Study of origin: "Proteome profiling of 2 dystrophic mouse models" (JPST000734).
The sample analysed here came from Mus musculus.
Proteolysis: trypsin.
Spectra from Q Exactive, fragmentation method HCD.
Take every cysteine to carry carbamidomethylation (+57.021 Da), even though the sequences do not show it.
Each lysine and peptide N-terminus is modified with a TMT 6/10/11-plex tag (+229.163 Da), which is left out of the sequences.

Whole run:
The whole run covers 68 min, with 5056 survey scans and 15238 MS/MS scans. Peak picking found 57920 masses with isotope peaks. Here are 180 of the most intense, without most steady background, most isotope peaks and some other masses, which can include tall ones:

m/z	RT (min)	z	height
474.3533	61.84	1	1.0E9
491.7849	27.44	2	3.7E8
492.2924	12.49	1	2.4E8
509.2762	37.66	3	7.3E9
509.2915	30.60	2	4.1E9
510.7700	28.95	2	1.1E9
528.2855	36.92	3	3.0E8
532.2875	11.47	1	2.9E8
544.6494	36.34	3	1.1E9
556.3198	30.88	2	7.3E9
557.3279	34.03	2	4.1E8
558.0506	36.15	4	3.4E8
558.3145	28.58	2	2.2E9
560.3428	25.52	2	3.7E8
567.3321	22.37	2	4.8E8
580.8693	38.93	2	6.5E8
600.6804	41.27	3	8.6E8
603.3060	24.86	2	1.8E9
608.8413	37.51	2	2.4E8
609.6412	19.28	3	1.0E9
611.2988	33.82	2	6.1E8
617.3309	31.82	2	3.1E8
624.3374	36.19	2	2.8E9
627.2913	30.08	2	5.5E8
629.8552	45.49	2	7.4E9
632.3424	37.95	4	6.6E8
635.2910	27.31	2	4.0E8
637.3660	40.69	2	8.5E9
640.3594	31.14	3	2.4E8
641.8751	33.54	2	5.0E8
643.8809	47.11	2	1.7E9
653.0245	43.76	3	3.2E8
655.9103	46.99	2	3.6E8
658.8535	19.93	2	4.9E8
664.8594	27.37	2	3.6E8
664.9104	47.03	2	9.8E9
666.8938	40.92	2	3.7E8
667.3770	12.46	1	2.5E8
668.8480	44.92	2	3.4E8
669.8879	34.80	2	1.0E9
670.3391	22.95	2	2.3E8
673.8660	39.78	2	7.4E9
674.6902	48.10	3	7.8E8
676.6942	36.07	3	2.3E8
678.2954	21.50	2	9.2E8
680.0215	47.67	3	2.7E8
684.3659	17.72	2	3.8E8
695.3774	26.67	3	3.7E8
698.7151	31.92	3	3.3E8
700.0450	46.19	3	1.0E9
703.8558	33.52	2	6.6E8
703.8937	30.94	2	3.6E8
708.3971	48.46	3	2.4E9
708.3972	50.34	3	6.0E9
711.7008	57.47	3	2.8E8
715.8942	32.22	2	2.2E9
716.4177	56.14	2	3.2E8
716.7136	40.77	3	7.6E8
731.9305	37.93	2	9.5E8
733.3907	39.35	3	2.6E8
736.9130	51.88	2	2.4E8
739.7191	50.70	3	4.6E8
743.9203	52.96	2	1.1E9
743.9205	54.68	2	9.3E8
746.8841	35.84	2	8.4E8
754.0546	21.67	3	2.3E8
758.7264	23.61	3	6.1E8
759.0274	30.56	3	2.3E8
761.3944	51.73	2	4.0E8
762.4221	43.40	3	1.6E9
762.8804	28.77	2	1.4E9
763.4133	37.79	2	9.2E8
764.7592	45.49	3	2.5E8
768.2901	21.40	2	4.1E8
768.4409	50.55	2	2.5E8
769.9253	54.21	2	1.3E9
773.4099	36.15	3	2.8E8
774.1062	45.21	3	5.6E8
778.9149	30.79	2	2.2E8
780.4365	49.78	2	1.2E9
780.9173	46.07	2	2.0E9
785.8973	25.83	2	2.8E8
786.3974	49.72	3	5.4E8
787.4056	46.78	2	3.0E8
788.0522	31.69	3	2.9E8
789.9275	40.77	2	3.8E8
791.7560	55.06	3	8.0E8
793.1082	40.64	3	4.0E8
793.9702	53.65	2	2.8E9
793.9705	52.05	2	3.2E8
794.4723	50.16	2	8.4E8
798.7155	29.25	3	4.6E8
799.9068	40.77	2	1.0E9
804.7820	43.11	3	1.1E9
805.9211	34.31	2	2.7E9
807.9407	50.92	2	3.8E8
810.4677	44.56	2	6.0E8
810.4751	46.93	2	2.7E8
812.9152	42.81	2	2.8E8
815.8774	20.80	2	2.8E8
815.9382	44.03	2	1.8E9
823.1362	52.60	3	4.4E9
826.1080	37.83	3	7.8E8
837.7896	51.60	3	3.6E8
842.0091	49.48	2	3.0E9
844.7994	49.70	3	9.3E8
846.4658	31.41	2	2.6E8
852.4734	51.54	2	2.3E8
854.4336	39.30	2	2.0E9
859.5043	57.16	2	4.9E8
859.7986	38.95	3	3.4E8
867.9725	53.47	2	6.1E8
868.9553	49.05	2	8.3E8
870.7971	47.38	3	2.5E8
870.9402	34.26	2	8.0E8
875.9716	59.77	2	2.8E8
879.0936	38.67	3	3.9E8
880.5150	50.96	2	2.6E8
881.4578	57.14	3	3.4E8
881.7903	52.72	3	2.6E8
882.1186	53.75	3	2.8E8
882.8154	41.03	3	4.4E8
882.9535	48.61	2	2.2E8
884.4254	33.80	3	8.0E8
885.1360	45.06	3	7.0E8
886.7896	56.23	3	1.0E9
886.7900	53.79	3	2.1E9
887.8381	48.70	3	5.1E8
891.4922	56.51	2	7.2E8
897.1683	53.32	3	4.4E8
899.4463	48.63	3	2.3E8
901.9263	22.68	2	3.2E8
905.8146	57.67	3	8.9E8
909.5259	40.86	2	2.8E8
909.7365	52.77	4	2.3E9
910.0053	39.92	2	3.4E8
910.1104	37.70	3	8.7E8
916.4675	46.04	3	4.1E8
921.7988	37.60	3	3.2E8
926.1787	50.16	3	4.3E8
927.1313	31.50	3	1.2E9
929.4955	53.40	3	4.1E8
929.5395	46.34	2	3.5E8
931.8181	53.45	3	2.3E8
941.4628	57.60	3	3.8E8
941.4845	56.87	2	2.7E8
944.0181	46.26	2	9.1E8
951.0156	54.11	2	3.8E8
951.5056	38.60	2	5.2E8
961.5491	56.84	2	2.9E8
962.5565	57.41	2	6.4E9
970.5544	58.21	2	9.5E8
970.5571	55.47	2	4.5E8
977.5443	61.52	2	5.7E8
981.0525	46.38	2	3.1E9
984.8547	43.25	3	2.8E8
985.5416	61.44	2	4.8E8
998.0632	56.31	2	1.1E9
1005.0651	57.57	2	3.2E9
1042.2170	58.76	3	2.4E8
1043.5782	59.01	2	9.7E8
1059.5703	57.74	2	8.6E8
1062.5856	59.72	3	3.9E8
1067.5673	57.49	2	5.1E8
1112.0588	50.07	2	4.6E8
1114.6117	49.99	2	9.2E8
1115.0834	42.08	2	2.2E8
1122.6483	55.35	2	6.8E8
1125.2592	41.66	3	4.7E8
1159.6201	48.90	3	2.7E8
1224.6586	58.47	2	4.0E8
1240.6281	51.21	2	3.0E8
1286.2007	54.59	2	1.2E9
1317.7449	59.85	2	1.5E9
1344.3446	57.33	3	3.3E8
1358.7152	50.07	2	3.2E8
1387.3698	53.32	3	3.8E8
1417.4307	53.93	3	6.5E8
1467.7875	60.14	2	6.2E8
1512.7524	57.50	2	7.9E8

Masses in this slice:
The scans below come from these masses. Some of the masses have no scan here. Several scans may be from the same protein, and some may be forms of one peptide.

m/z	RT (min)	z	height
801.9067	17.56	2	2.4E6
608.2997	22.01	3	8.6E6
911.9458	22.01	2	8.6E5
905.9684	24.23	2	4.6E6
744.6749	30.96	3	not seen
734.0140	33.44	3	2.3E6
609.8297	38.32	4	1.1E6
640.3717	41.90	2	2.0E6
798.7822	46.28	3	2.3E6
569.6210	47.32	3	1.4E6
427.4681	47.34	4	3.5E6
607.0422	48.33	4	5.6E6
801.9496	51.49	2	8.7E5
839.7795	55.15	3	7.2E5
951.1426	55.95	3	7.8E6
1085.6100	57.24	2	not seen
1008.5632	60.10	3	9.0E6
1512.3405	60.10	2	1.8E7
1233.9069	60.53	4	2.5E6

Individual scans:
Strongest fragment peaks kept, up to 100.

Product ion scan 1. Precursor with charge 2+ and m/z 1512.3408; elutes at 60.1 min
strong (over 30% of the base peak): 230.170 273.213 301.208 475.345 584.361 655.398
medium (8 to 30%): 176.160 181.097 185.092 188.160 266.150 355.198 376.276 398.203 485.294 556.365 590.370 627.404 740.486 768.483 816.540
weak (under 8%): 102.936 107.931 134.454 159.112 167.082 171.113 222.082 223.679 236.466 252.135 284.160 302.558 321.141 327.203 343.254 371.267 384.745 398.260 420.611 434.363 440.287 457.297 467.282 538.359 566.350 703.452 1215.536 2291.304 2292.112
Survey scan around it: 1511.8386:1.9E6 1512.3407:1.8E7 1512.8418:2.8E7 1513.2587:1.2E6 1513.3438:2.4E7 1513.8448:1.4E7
Marked peaks:
167.08: int PS-H2O
171.11: int VA
185.09: int PS
230.17: whole tag
266.15: int PSV-H2O
273.21: a1
284.16: int PSV
301.21: b1
355.20: int PSVA
376.28: y1
398.20: int PTAQ
398.26: b2
457.30: a3
467.28: b3-H2O
475.35: y2
485.29: b3
556.37: a4
566.35: b4-H2O
584.36: b4
590.37: y3
627.40: a5
655.40: b5
703.45: y4
740.49: a6
768.48: b6
816.54: y5
Putative peptide: APSVALPTAQVSTDSGYFSVLLDVK [90%]
Protein: Heat shock protein beta-6 (Hspb6, Q5EBG6)

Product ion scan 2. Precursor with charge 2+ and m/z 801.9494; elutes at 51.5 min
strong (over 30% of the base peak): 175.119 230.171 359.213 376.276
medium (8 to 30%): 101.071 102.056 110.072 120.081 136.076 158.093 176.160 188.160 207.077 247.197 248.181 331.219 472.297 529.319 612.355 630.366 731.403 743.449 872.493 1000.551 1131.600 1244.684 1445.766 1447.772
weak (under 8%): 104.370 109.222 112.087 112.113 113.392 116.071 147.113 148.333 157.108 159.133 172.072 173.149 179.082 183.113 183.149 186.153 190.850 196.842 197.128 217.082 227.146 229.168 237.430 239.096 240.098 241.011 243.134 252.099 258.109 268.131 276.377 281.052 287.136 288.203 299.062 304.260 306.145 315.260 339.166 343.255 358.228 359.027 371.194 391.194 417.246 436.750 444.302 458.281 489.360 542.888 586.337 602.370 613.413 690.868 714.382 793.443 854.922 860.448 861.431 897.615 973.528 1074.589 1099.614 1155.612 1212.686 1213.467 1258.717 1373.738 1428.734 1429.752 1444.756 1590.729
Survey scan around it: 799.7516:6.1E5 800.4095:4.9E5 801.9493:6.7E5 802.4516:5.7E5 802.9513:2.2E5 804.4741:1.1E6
Marked peaks:
101.07: Q immonium
102.06: E immonium
112.09: R-NH3 immonium
157.11: y1-H2O
158.09: y1-NH3
175.12: y1
230.17: whole tag
287.14: y2-NH3
331.22: a1
359.21: b1
371.19: int IQ[Deamidated]Q
391.19: y3
444.30: a2
472.30: b2
529.32: b3
602.37: a4
612.36: b4-H2O
630.37: b4
714.38: y6-NH3
731.40: y6
743.45: b5
860.45: y7
872.49: b6
973.53: y8
1000.55: b7
1099.61: b8
1131.60: y10
1244.68: y11
Putative peptide: ELGTIQ[Deamidated]QVISER [99%]
Protein: Collagen alpha-3(VI) chain (Col6a3, E9PWQ3)

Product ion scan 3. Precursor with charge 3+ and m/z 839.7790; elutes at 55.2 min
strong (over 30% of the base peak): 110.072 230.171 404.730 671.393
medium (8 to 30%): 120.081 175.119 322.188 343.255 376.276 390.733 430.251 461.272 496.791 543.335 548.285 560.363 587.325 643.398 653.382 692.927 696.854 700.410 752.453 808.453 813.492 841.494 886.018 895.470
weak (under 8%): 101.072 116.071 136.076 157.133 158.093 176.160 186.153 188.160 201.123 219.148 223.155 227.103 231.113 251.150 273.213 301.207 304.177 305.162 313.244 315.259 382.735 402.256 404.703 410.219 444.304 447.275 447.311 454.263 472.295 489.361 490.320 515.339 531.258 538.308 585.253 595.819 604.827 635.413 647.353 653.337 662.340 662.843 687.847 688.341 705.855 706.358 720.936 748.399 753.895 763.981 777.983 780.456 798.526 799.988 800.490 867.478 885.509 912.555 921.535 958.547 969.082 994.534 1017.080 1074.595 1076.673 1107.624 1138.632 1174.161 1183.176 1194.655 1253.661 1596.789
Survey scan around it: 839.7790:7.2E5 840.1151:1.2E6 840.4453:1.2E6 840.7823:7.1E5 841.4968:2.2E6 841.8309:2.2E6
Marked peaks:
101.07: Q immonium
110.07: H immonium
120.08: F immonium
158.09: y1-NH3
175.12: y1
201.12: int SL
223.16: int HI-CO
227.10: int PE
230.17: whole tag
251.15: int HI
273.21: a1
301.21: b1
304.18: y2-H2O
305.16: y2-NH3
322.19: y2
402.26: a2
404.73: b5++
430.25: b2
461.27: b6++
496.79: b7++
515.34: a3
531.26: y4-NH3
538.31: b8-H2O++
543.34: b3
548.29: y4
595.82: b9-H2O++
604.83: b9++
643.40: a4
647.35: y5
653.34: b10-H2O++
653.38: b4-H2O
662.34: b10++
662.84: b10++ iso1
671.39: b4
696.85: b11-H2O++
705.86: b11++
706.36: b11++ iso1
748.40: y6
780.46: a5
808.45: b5
895.47: y7
921.54: b6
994.53: y8
1107.62: y9
1194.66: y10
1596.79: y14
Putative peptide: AELQHIATDDSLVFTVPEFR [99%]
Protein: Collagen alpha-3(VI) chain (Col6a3, E9PWQ3)

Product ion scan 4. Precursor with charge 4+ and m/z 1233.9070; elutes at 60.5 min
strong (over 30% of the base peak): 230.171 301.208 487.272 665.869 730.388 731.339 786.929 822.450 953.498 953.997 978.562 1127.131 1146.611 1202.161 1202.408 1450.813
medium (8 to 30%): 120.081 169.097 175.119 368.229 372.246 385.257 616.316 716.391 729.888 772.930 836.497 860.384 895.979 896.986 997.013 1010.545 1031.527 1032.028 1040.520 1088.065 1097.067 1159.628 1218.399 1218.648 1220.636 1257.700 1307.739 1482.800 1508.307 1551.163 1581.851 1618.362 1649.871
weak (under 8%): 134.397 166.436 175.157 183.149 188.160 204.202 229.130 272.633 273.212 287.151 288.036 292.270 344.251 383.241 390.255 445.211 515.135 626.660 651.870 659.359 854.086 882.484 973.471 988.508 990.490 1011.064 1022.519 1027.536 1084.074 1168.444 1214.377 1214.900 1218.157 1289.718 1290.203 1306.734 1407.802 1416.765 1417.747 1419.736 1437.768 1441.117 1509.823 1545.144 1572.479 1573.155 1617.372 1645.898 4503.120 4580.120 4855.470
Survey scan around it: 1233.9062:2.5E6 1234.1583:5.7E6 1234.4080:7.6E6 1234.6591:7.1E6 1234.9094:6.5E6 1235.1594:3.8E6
Marked peaks:
120.08: F immonium
169.10: int PA
175.12: y1
230.17: whole tag
273.21: a1
301.21: b1
344.25: a2
368.23: y3-NH3
372.25: b2
385.26: y3
445.21: int PAEF
487.27: b3
616.32: b4
665.87: b8++
730.39: b9++
731.34: b5
786.93: b10++
822.45: b11++
836.50: y8-CH4SO
860.38: b6
882.48: y8-H2O
895.98: b12++
953.50: b13++
954.00: b13++ iso1
973.47: b7
988.51: b14-NH3++
997.01: b14++
1031.53: b15-H2O++
1032.03: b15-NH3++
1040.52: b15++
1088.07: b16-H2O++
1097.07: b16++
1146.61: b17++
Putative peptide: AADEDELKEIAFDSSLVFIPAEFRPAPLQNM[Oxidation]LPSLM[Oxidation]APLR [90%]
Protein: Collagen alpha-3(VI) chain (Col6a3, E9PWQ3)

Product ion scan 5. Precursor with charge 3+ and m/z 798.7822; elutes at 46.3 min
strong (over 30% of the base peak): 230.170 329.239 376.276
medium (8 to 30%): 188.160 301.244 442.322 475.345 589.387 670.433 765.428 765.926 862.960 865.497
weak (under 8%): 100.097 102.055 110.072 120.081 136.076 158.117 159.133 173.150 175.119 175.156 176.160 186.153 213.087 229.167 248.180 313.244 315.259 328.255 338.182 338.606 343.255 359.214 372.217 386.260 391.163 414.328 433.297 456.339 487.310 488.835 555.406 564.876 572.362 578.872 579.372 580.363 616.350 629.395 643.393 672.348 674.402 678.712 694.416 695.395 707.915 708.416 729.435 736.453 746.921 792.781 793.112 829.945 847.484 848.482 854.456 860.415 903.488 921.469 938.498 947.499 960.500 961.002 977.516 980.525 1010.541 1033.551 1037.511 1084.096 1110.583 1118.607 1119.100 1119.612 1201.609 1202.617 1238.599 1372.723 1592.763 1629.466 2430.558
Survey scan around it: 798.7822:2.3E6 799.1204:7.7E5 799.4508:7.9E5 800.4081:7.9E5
Marked peaks:
102.06: E immonium
120.08: F immonium
230.17: whole tag
301.24: a1
329.24: b1
376.28: y1
391.16: int EFN
414.33: a2
442.32: b2
475.35: y2
487.31: int EK
555.41: b3
572.36: y3-NH3
578.87: b6++
579.37: b6++ iso1
589.39: y3
616.35: int EKE
643.39: b7++
670.43: b4
707.92: b8++
708.42: b8++ iso1
736.45: y4
765.43: b9++
765.93: b9++ iso1
792.78: precursor-H2O+++
793.11: precursor-NH3+++
829.95: b10++
847.48: y5-H2O
854.46: y10-NH3++
862.96: y10++
865.50: y5
903.49: b11++
960.50: b12++
961.00: b12++ iso1
980.53: y6
1033.55: y13++
1238.60: y8
Putative peptide: VILDEKEEDEFNVK [99%]
Protein: Zinc finger protein 638 (Zfp638, E9QML5)

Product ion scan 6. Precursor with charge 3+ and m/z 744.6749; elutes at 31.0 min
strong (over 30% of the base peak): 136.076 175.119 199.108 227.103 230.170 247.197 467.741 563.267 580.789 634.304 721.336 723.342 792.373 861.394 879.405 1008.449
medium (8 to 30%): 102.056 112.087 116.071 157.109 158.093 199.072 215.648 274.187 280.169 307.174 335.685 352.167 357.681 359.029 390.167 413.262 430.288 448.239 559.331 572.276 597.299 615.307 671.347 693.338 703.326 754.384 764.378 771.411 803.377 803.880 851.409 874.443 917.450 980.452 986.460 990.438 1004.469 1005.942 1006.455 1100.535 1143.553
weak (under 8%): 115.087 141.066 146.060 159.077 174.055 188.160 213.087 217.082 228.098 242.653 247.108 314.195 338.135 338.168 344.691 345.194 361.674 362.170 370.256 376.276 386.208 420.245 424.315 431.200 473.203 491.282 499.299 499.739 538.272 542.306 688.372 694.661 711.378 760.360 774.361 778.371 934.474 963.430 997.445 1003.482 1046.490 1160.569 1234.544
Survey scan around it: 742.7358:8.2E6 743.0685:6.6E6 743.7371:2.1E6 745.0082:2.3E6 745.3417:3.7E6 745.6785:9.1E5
Marked peaks:
102.06: E immonium
112.09: R-NH3 immonium
136.08: Y immonium
141.07: int AS-H2O
157.11: y1-H2O
158.09: y1-NH3
159.08: int AS
175.12: y1
199.07: int SE-H2O
199.11: int EP-CO
215.65: y3++
217.08: int SE
227.10: int EP
230.17: whole tag
280.17: y4++
314.20: y2-NH3
335.69: y5-H2O++
344.69: y5++
390.17: int PEY
413.26: y3-NH3
420.25: a1
430.29: y3
448.24: b1
467.74: y7-CH4SO++
499.74: y7++
542.31: y4-NH3
559.33: y4
563.27: b2
634.30: b3
671.35: y5-NH3
688.37: y5
693.34: a4
703.33: b4-H2O
721.34: b4
723.34: precursor-CH4SO+++
764.38: a5
771.41: y6-CH4SO
774.36: b5-H2O
792.37: b5
851.41: a6
861.39: b6-H2O
879.41: b6
934.47: y7-CH4SO
980.45: a7
990.44: b7-H2O
1008.45: b7
1160.57: y9-CH4SO
1234.54: b9
Putative peptide: W[Dioxidation]DASASEPEYM[Oxidation]EEVRR [85%] or W[Dioxidation]DASASEP[Oxidation]EYMEEVRR [5%]
These differ only in where the modification sits.
Protein: Mitofusin-2 (Mfn2, Q80U63)

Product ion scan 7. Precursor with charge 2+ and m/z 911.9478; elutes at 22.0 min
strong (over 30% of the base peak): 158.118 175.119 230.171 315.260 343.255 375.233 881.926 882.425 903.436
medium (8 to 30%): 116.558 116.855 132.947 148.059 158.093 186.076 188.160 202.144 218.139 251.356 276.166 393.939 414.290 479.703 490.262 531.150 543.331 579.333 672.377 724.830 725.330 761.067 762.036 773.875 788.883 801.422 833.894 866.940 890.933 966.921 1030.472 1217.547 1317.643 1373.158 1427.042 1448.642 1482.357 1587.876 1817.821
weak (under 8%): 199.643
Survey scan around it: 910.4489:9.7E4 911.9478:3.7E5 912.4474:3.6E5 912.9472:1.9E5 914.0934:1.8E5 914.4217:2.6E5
Marked peaks:
158.09: y1-NH3
175.12: y1
230.17: whole tag
276.17: y2
315.26: a1
343.26: b1
375.23: y3
414.29: b2
490.26: y4
543.33: b3
672.38: b4
724.83: b10++
725.33: b10++ iso1
801.42: b5
903.44: precursor-NH3++
1030.47: b7-H2O
1448.64: b10
Putative peptide: LAEEESCREDVTR [99%]
Protein: Golgi apparatus protein 1 (Glg1, Q61543)

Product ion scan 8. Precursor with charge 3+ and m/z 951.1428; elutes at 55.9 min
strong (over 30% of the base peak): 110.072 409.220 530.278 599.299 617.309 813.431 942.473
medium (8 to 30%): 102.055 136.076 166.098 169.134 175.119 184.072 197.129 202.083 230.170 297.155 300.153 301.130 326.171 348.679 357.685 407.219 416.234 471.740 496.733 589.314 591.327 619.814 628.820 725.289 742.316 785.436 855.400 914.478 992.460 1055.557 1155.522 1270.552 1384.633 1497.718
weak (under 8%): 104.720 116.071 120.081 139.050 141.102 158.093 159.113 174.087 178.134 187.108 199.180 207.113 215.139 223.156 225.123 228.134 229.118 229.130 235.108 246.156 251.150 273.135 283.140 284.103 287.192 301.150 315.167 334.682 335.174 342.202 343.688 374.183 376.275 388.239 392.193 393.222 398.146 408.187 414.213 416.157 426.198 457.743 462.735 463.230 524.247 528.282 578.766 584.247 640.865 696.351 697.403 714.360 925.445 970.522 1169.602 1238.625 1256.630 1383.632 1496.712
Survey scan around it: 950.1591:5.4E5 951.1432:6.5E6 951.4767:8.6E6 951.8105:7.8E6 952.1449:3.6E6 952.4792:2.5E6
Marked peaks:
102.06: E immonium
110.07: H immonium
136.08: Y immonium
158.09: y1-NH3
159.11: int SV-CO
169.13: int PV-CO
174.09: int NS-CO
175.12: y1
184.07: int NS-H2O
187.11: int SV
197.13: int PV
202.08: int NS
207.11: int YA-CO
223.16: int HL-CO
228.13: int IN
229.12: int VE
229.13: y2-NH3
230.17: whole tag
235.11: int YA
246.16: y2
251.15: int HL
273.14: int YH-CO
283.14: int NSV-H2O
287.19: b1
297.16: int INS-H2O
301.13: int YH
301.15: int NSV
315.17: int INS
326.17: int PVE
342.20: int VEI
388.24: a2
392.19: y3-NH3
409.22: y3
414.21: int YHL
416.16: int DYH
416.23: b2
496.73: y7++
524.25: y4
530.28: b3
584.25: int HLW[Dioxidation]D
589.31: a4
599.30: b4-H2O
617.31: b4
696.35: b5-H2O
714.36: b5
725.29: y5-NH3
742.32: y5
785.44: a6
813.43: b6
855.40: y6
914.48: a7
925.45: b7-NH3
942.47: b7
992.46: y7
1055.56: b8
1155.52: y8
1169.60: b9
1238.63: b10-H2O
1256.63: b10
1270.55: y9
1383.63: y10
1384.63: y10 iso1
1496.71: y11
1497.72: y11 iso1
Putative peptide: GENSPVEINSVLLDYHLW[Dioxidation]DYAR [90%]
Protein: Queuosine 5'-phosphate N-glycosylase/hydrolase (QNG1, G3X8U3)

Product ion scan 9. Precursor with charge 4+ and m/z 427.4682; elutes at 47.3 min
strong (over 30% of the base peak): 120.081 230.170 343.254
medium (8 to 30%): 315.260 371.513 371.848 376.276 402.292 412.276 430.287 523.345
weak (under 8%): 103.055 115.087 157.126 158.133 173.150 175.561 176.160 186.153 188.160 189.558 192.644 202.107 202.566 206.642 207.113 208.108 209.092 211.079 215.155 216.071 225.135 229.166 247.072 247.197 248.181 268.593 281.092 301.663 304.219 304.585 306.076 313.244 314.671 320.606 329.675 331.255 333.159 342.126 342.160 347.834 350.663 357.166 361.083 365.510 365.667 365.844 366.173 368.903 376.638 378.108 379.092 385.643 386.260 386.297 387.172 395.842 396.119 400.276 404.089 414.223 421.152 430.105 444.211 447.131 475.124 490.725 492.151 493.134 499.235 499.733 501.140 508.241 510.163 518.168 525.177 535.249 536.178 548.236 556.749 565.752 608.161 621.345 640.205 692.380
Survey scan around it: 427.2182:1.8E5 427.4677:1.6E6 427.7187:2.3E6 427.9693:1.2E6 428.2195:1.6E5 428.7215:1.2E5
Marked peaks:
120.08: F immonium
230.17: whole tag
315.26: a1
343.25: b1
376.28: y1
387.17: y4-NH3++
402.29: a2
412.28: b2-H2O
430.29: b2
444.21: y5++
493.13: int QPND[Cation:Ca]
499.24: y6-H2O++
508.24: y6++
523.35: y2
556.75: y7-H2O++
565.75: y7++
692.38: b4
Putative peptide: LSFDQPNDFK with a calcium ion in place of two protons (+37.947 Da); the site is not settled [90%]
Protein: Basement membrane-specific heparan sulfate proteoglycan core protein (Hspg2, Q05793)

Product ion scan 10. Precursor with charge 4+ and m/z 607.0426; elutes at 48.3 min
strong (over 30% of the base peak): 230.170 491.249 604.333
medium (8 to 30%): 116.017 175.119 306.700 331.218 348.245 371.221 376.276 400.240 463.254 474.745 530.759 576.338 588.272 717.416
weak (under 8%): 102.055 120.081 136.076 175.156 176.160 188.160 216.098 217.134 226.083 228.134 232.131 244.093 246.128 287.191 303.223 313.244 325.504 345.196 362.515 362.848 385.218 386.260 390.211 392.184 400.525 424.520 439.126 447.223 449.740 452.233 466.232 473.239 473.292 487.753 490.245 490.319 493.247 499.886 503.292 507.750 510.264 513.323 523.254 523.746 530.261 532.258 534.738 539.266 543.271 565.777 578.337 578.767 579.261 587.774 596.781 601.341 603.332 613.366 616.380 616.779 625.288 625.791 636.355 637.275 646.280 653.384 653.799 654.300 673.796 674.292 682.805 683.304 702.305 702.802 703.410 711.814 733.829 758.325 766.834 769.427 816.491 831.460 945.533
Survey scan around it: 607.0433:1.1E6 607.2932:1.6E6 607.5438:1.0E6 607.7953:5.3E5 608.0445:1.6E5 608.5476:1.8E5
Marked peaks:
102.06: E immonium
120.08: F immonium
136.08: Y immonium
216.10: int NE-CO
226.08: int NE-H2O
228.13: int LN
230.17: whole tag
244.09: int NE
303.22: a1
331.22: b1
463.25: a2
473.24: b2-H2O
473.29: y2-NH3
490.32: y2
491.25: b2
576.34: a3
587.77: y7-H2O++
588.27: y7-NH3++
596.78: y7++
604.33: b3
636.36: y3-NH3
653.38: y3
654.30: y8++
673.80: y9-H2O++
674.29: y9-NH3++
682.81: y9++
683.30: y9++ iso1
717.42: b4
831.46: b5
Putative peptide: TCLLNETGDEPFQYKN with a calcium ion in place of two protons (+37.947 Da) (unlocalised) [90%]
Protein: Glutamine synthetase (Glul, P15105)

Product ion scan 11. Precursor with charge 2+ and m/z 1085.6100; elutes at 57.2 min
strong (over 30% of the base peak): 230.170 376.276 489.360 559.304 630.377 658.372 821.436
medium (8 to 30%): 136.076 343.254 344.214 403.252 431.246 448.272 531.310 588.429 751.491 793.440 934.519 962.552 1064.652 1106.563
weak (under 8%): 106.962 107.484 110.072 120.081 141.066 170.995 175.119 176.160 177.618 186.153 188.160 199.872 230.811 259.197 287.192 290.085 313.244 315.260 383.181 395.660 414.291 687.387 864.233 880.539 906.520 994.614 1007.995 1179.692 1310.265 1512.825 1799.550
Marked peaks:
136.08: Y immonium
230.17: whole tag
259.20: a1
287.19: b1
344.21: b2
376.28: y1
403.25: a3
431.25: b3
489.36: y2
531.31: a4
559.30: b4
588.43: y3
630.38: a5
658.37: b5
751.49: y4
793.44: a6
821.44: b6
880.54: y5
906.52: a7
934.52: b7
1064.65: y7
1106.56: b9
1179.69: y8
Putative peptide: GGSQVYIGN[Deamidated]ALEYVLK [99%]
Protein: Collagen alpha-3(VI) chain (Col6a3, E9PWQ3)

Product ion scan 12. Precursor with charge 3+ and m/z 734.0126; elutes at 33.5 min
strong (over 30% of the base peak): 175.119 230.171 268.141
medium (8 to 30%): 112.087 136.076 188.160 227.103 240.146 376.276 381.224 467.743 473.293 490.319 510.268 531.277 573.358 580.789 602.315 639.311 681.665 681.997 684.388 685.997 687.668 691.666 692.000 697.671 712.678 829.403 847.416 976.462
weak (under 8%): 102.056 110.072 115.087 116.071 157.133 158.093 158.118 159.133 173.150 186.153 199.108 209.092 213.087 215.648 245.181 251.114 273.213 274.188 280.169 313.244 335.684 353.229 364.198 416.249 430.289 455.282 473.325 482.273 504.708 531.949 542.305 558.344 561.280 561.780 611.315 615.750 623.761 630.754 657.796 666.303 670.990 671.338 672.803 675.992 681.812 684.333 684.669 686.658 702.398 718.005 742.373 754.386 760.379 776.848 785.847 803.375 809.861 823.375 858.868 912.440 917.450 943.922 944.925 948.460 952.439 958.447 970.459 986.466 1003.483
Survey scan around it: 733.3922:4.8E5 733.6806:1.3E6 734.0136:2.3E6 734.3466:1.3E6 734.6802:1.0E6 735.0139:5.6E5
Against scan 6, the neutral mass is about 31.99 Da lighter. The peaks in common include scan 6's y1, y3, y3++ and y4++. Shifted by that mass: scan 6's b1 to 416.25, b2 to 531.28, b3 to 602.32, b5 to 760.38, b6 to 847.42.
Marked peaks:
102.06: E immonium
112.09: R-NH3 immonium
136.08: Y immonium
158.09: y1-NH3
175.12: y1
215.65: y3++
230.17: whole tag
280.17: y4++
335.68: y5-H2O++
416.25: b1
430.29: y3
531.28: b2
542.31: y4-NH3
602.32: b3
671.34: b4-H2O
712.68: precursor-CH4SO+++
742.37: b5-H2O
760.38: b5
829.40: b6-H2O
847.42: b6
948.46: a7
958.45: b7-H2O
976.46: b7
Putative peptide: WDASASEPEYM[Oxidation]EEVRR [90%]
Protein: Mitofusin-2 (Mfn2, Q80U63)

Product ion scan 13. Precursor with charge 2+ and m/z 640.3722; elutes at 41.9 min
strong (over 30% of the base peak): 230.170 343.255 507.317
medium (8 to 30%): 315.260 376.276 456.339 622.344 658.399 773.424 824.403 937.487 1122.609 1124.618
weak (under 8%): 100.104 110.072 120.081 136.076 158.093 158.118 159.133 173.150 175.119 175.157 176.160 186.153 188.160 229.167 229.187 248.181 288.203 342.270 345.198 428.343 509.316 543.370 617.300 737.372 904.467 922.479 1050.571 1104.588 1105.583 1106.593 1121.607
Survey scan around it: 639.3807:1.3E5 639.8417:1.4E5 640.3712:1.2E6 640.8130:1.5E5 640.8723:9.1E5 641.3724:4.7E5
Marked peaks:
230.17: whole tag
315.26: a1
343.26: b1
376.28: y1
428.34: a2
456.34: b2
507.32: y2
543.37: b3
622.34: y3
658.40: b4
737.37: y4
773.42: b5
824.40: y5
904.47: b6
937.49: y6
Putative peptide: LLSDDMK [99%]
Protein: Long-chain-fatty-acid--CoA ligase 6 (Acsl6, Q91WC3)

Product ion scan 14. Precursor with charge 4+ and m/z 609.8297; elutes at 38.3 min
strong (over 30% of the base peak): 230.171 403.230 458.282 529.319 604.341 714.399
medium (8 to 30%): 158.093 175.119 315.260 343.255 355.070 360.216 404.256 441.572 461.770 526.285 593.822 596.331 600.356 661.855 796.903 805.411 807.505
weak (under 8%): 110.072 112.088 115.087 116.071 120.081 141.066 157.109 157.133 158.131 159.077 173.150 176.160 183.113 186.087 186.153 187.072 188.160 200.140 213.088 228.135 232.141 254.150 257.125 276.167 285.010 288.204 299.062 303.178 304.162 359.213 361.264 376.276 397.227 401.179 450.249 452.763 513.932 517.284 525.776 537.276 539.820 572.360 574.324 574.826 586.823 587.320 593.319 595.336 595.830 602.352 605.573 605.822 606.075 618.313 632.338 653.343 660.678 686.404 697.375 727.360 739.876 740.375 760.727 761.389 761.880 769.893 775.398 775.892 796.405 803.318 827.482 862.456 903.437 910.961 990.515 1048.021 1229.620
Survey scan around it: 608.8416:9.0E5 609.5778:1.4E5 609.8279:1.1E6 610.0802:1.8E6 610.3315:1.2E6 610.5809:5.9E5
Marked peaks:
112.09: R-NH3 immonium
120.08: F immonium
157.11: y1-H2O
158.09: y1-NH3
159.08: int N[Deamidated]A-CO
175.12: y1
186.09: int AN
187.07: int N[Deamidated]A
200.14: int NI-CO
228.14: int NI
230.17: whole tag
232.14: y2
257.13: int AAN
303.18: y3
315.26: a1
343.26: b1
360.22: y7+++
401.18: int DER
403.23: y8+++
404.26: y5++
441.57: y9+++
450.25: y4
452.76: y6-H2O++
458.28: b2
461.77: y6++
529.32: b3
537.28: y12+++
539.82: y7++
572.36: a4
595.34: y8-H2O++
595.83: y8-NH3++
596.33: y8-NH3++ iso1
600.36: b4
604.34: y8++
605.57: precursor-NH3++++
605.82: precursor-NH3++++ iso1
606.08: precursor-NH3++++ iso2
653.34: y9-NH3++
661.86: y9++
686.40: a5
697.38: b5-NH3
714.40: b5
769.89: y11++
796.41: y12-H2O++
796.90: y12-NH3++
805.41: y12++
807.51: y5
827.48: b6
1229.62: b10
Putative peptide: IN[Deamidated]AANIATDDERDKFAGR [99%]
Protein: Sodium/potassium-transporting ATPase subunit beta-2 (Atp1b2, P14231)

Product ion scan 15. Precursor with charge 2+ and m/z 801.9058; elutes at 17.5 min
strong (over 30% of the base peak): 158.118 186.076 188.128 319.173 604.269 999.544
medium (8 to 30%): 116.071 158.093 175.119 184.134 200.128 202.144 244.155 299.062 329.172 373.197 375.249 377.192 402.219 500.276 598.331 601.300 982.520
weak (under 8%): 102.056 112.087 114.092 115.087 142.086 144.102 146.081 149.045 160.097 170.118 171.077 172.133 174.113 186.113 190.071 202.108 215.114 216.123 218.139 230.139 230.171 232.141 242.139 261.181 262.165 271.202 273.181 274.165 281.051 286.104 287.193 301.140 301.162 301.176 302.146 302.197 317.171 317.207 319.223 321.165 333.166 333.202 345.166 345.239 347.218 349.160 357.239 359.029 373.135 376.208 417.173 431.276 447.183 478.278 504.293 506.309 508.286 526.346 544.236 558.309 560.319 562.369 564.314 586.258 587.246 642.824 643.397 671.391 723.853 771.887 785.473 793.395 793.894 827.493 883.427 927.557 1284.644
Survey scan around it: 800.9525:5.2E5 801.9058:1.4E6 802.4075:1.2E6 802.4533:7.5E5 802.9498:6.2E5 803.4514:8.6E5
Marked peaks:
112.09: R-NH3 immonium
158.09: y1-NH3
175.12: y1
215.11: y2-NH3
230.17: whole tag
232.14: y2
286.10: int GDP[Oxidation]
287.19: b1
301.16: y3-H2O
302.15: y3-NH3
319.17: y3
373.14: int P[Oxidation]GDS
402.22: b2
417.17: y4-NH3
500.28: b8++
558.31: b4
586.26: y6-H2O
587.25: y6-NH3
601.30: y12++
604.27: y6
642.82: b11++
643.40: a5
671.39: b5
793.40: precursor-NH3++
793.89: precursor-NH3++ iso1
827.49: b6
982.52: b8-NH3
999.54: b8
1284.64: b11
Putative peptide: GDVGIRGDP[Oxidation]GDSGR [75%]
Protein: Collagen alpha-3(VI) chain (Col6a3, E9PWQ3), if the peptide is right

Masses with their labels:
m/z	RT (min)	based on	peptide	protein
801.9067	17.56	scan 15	GDVGIRGDP[Oxidation]GDSGR (uncertain)	Col6a3, if the peptide is right
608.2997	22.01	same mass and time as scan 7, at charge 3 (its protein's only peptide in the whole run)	LAEEESCREDVTR	Glg1 (rests on one peptide)
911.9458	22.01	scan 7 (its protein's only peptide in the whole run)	LAEEESCREDVTR	Glg1 (rests on one peptide)
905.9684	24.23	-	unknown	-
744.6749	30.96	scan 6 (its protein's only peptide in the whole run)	W[Dioxidation]DASASEPEYM[Oxidation]EEVRR (site uncertain)	Mfn2 (rests on one peptide)
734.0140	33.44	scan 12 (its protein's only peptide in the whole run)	WDASASEPEYM[Oxidation]EEVRR	Mfn2 (rests on one peptide)
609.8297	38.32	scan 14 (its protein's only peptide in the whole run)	IN[Deamidated]AANIATDDERDKFAGR	Atp1b2 (rests on one peptide)
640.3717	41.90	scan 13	LLSDDMK	Acsl6
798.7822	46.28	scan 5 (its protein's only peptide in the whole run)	VILDEKEEDEFNVK	Zfp638 (rests on one peptide)
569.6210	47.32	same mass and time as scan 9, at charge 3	LSFDQPNDFK with a calcium ion in place of two protons (+37.947 Da) (unlocalised)	Hspg2
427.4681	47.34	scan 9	LSFDQPNDFK, carrying a calcium ion in place of two protons (+37.947 Da) at an undetermined site	Hspg2
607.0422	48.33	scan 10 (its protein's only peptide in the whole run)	TCLLNETGDEPFQYKN with a calcium ion in place of two protons (+37.947 Da); the site is not settled	Glul (rests on one peptide)
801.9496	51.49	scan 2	ELGTIQ[Deamidated]QVISER	Col6a3
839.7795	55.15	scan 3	AELQHIATDDSLVFTVPEFR	Col6a3
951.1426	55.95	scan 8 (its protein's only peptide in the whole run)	GENSPVEINSVLLDYHLW[Dioxidation]DYAR	QNG1 (rests on one peptide)
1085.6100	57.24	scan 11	GGSQVYIGN[Deamidated]ALEYVLK	Col6a3
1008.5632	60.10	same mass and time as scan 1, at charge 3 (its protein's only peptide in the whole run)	APSVALPTAQVSTDSGYFSVLLDVK	Hspb6 (rests on one peptide)
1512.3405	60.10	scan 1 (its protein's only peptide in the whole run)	APSVALPTAQVSTDSGYFSVLLDVK	Hspb6 (rests on one peptide)
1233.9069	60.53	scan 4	AADEDELKEIAFDSSLVFIPAEFRPAPLQNM[Oxidation]LPSLM[Oxidation]APLR	Col6a3

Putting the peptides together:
- Scans 2, 3, 4 and 11: 4 peptides of Collagen alpha-3(VI) chain (Col6a3, E9PWQ3). These scans cover residues 386-405, 585-624, 1190-1201 and 1303-1318 of its 3284 residues. Scan 15 may belong here too.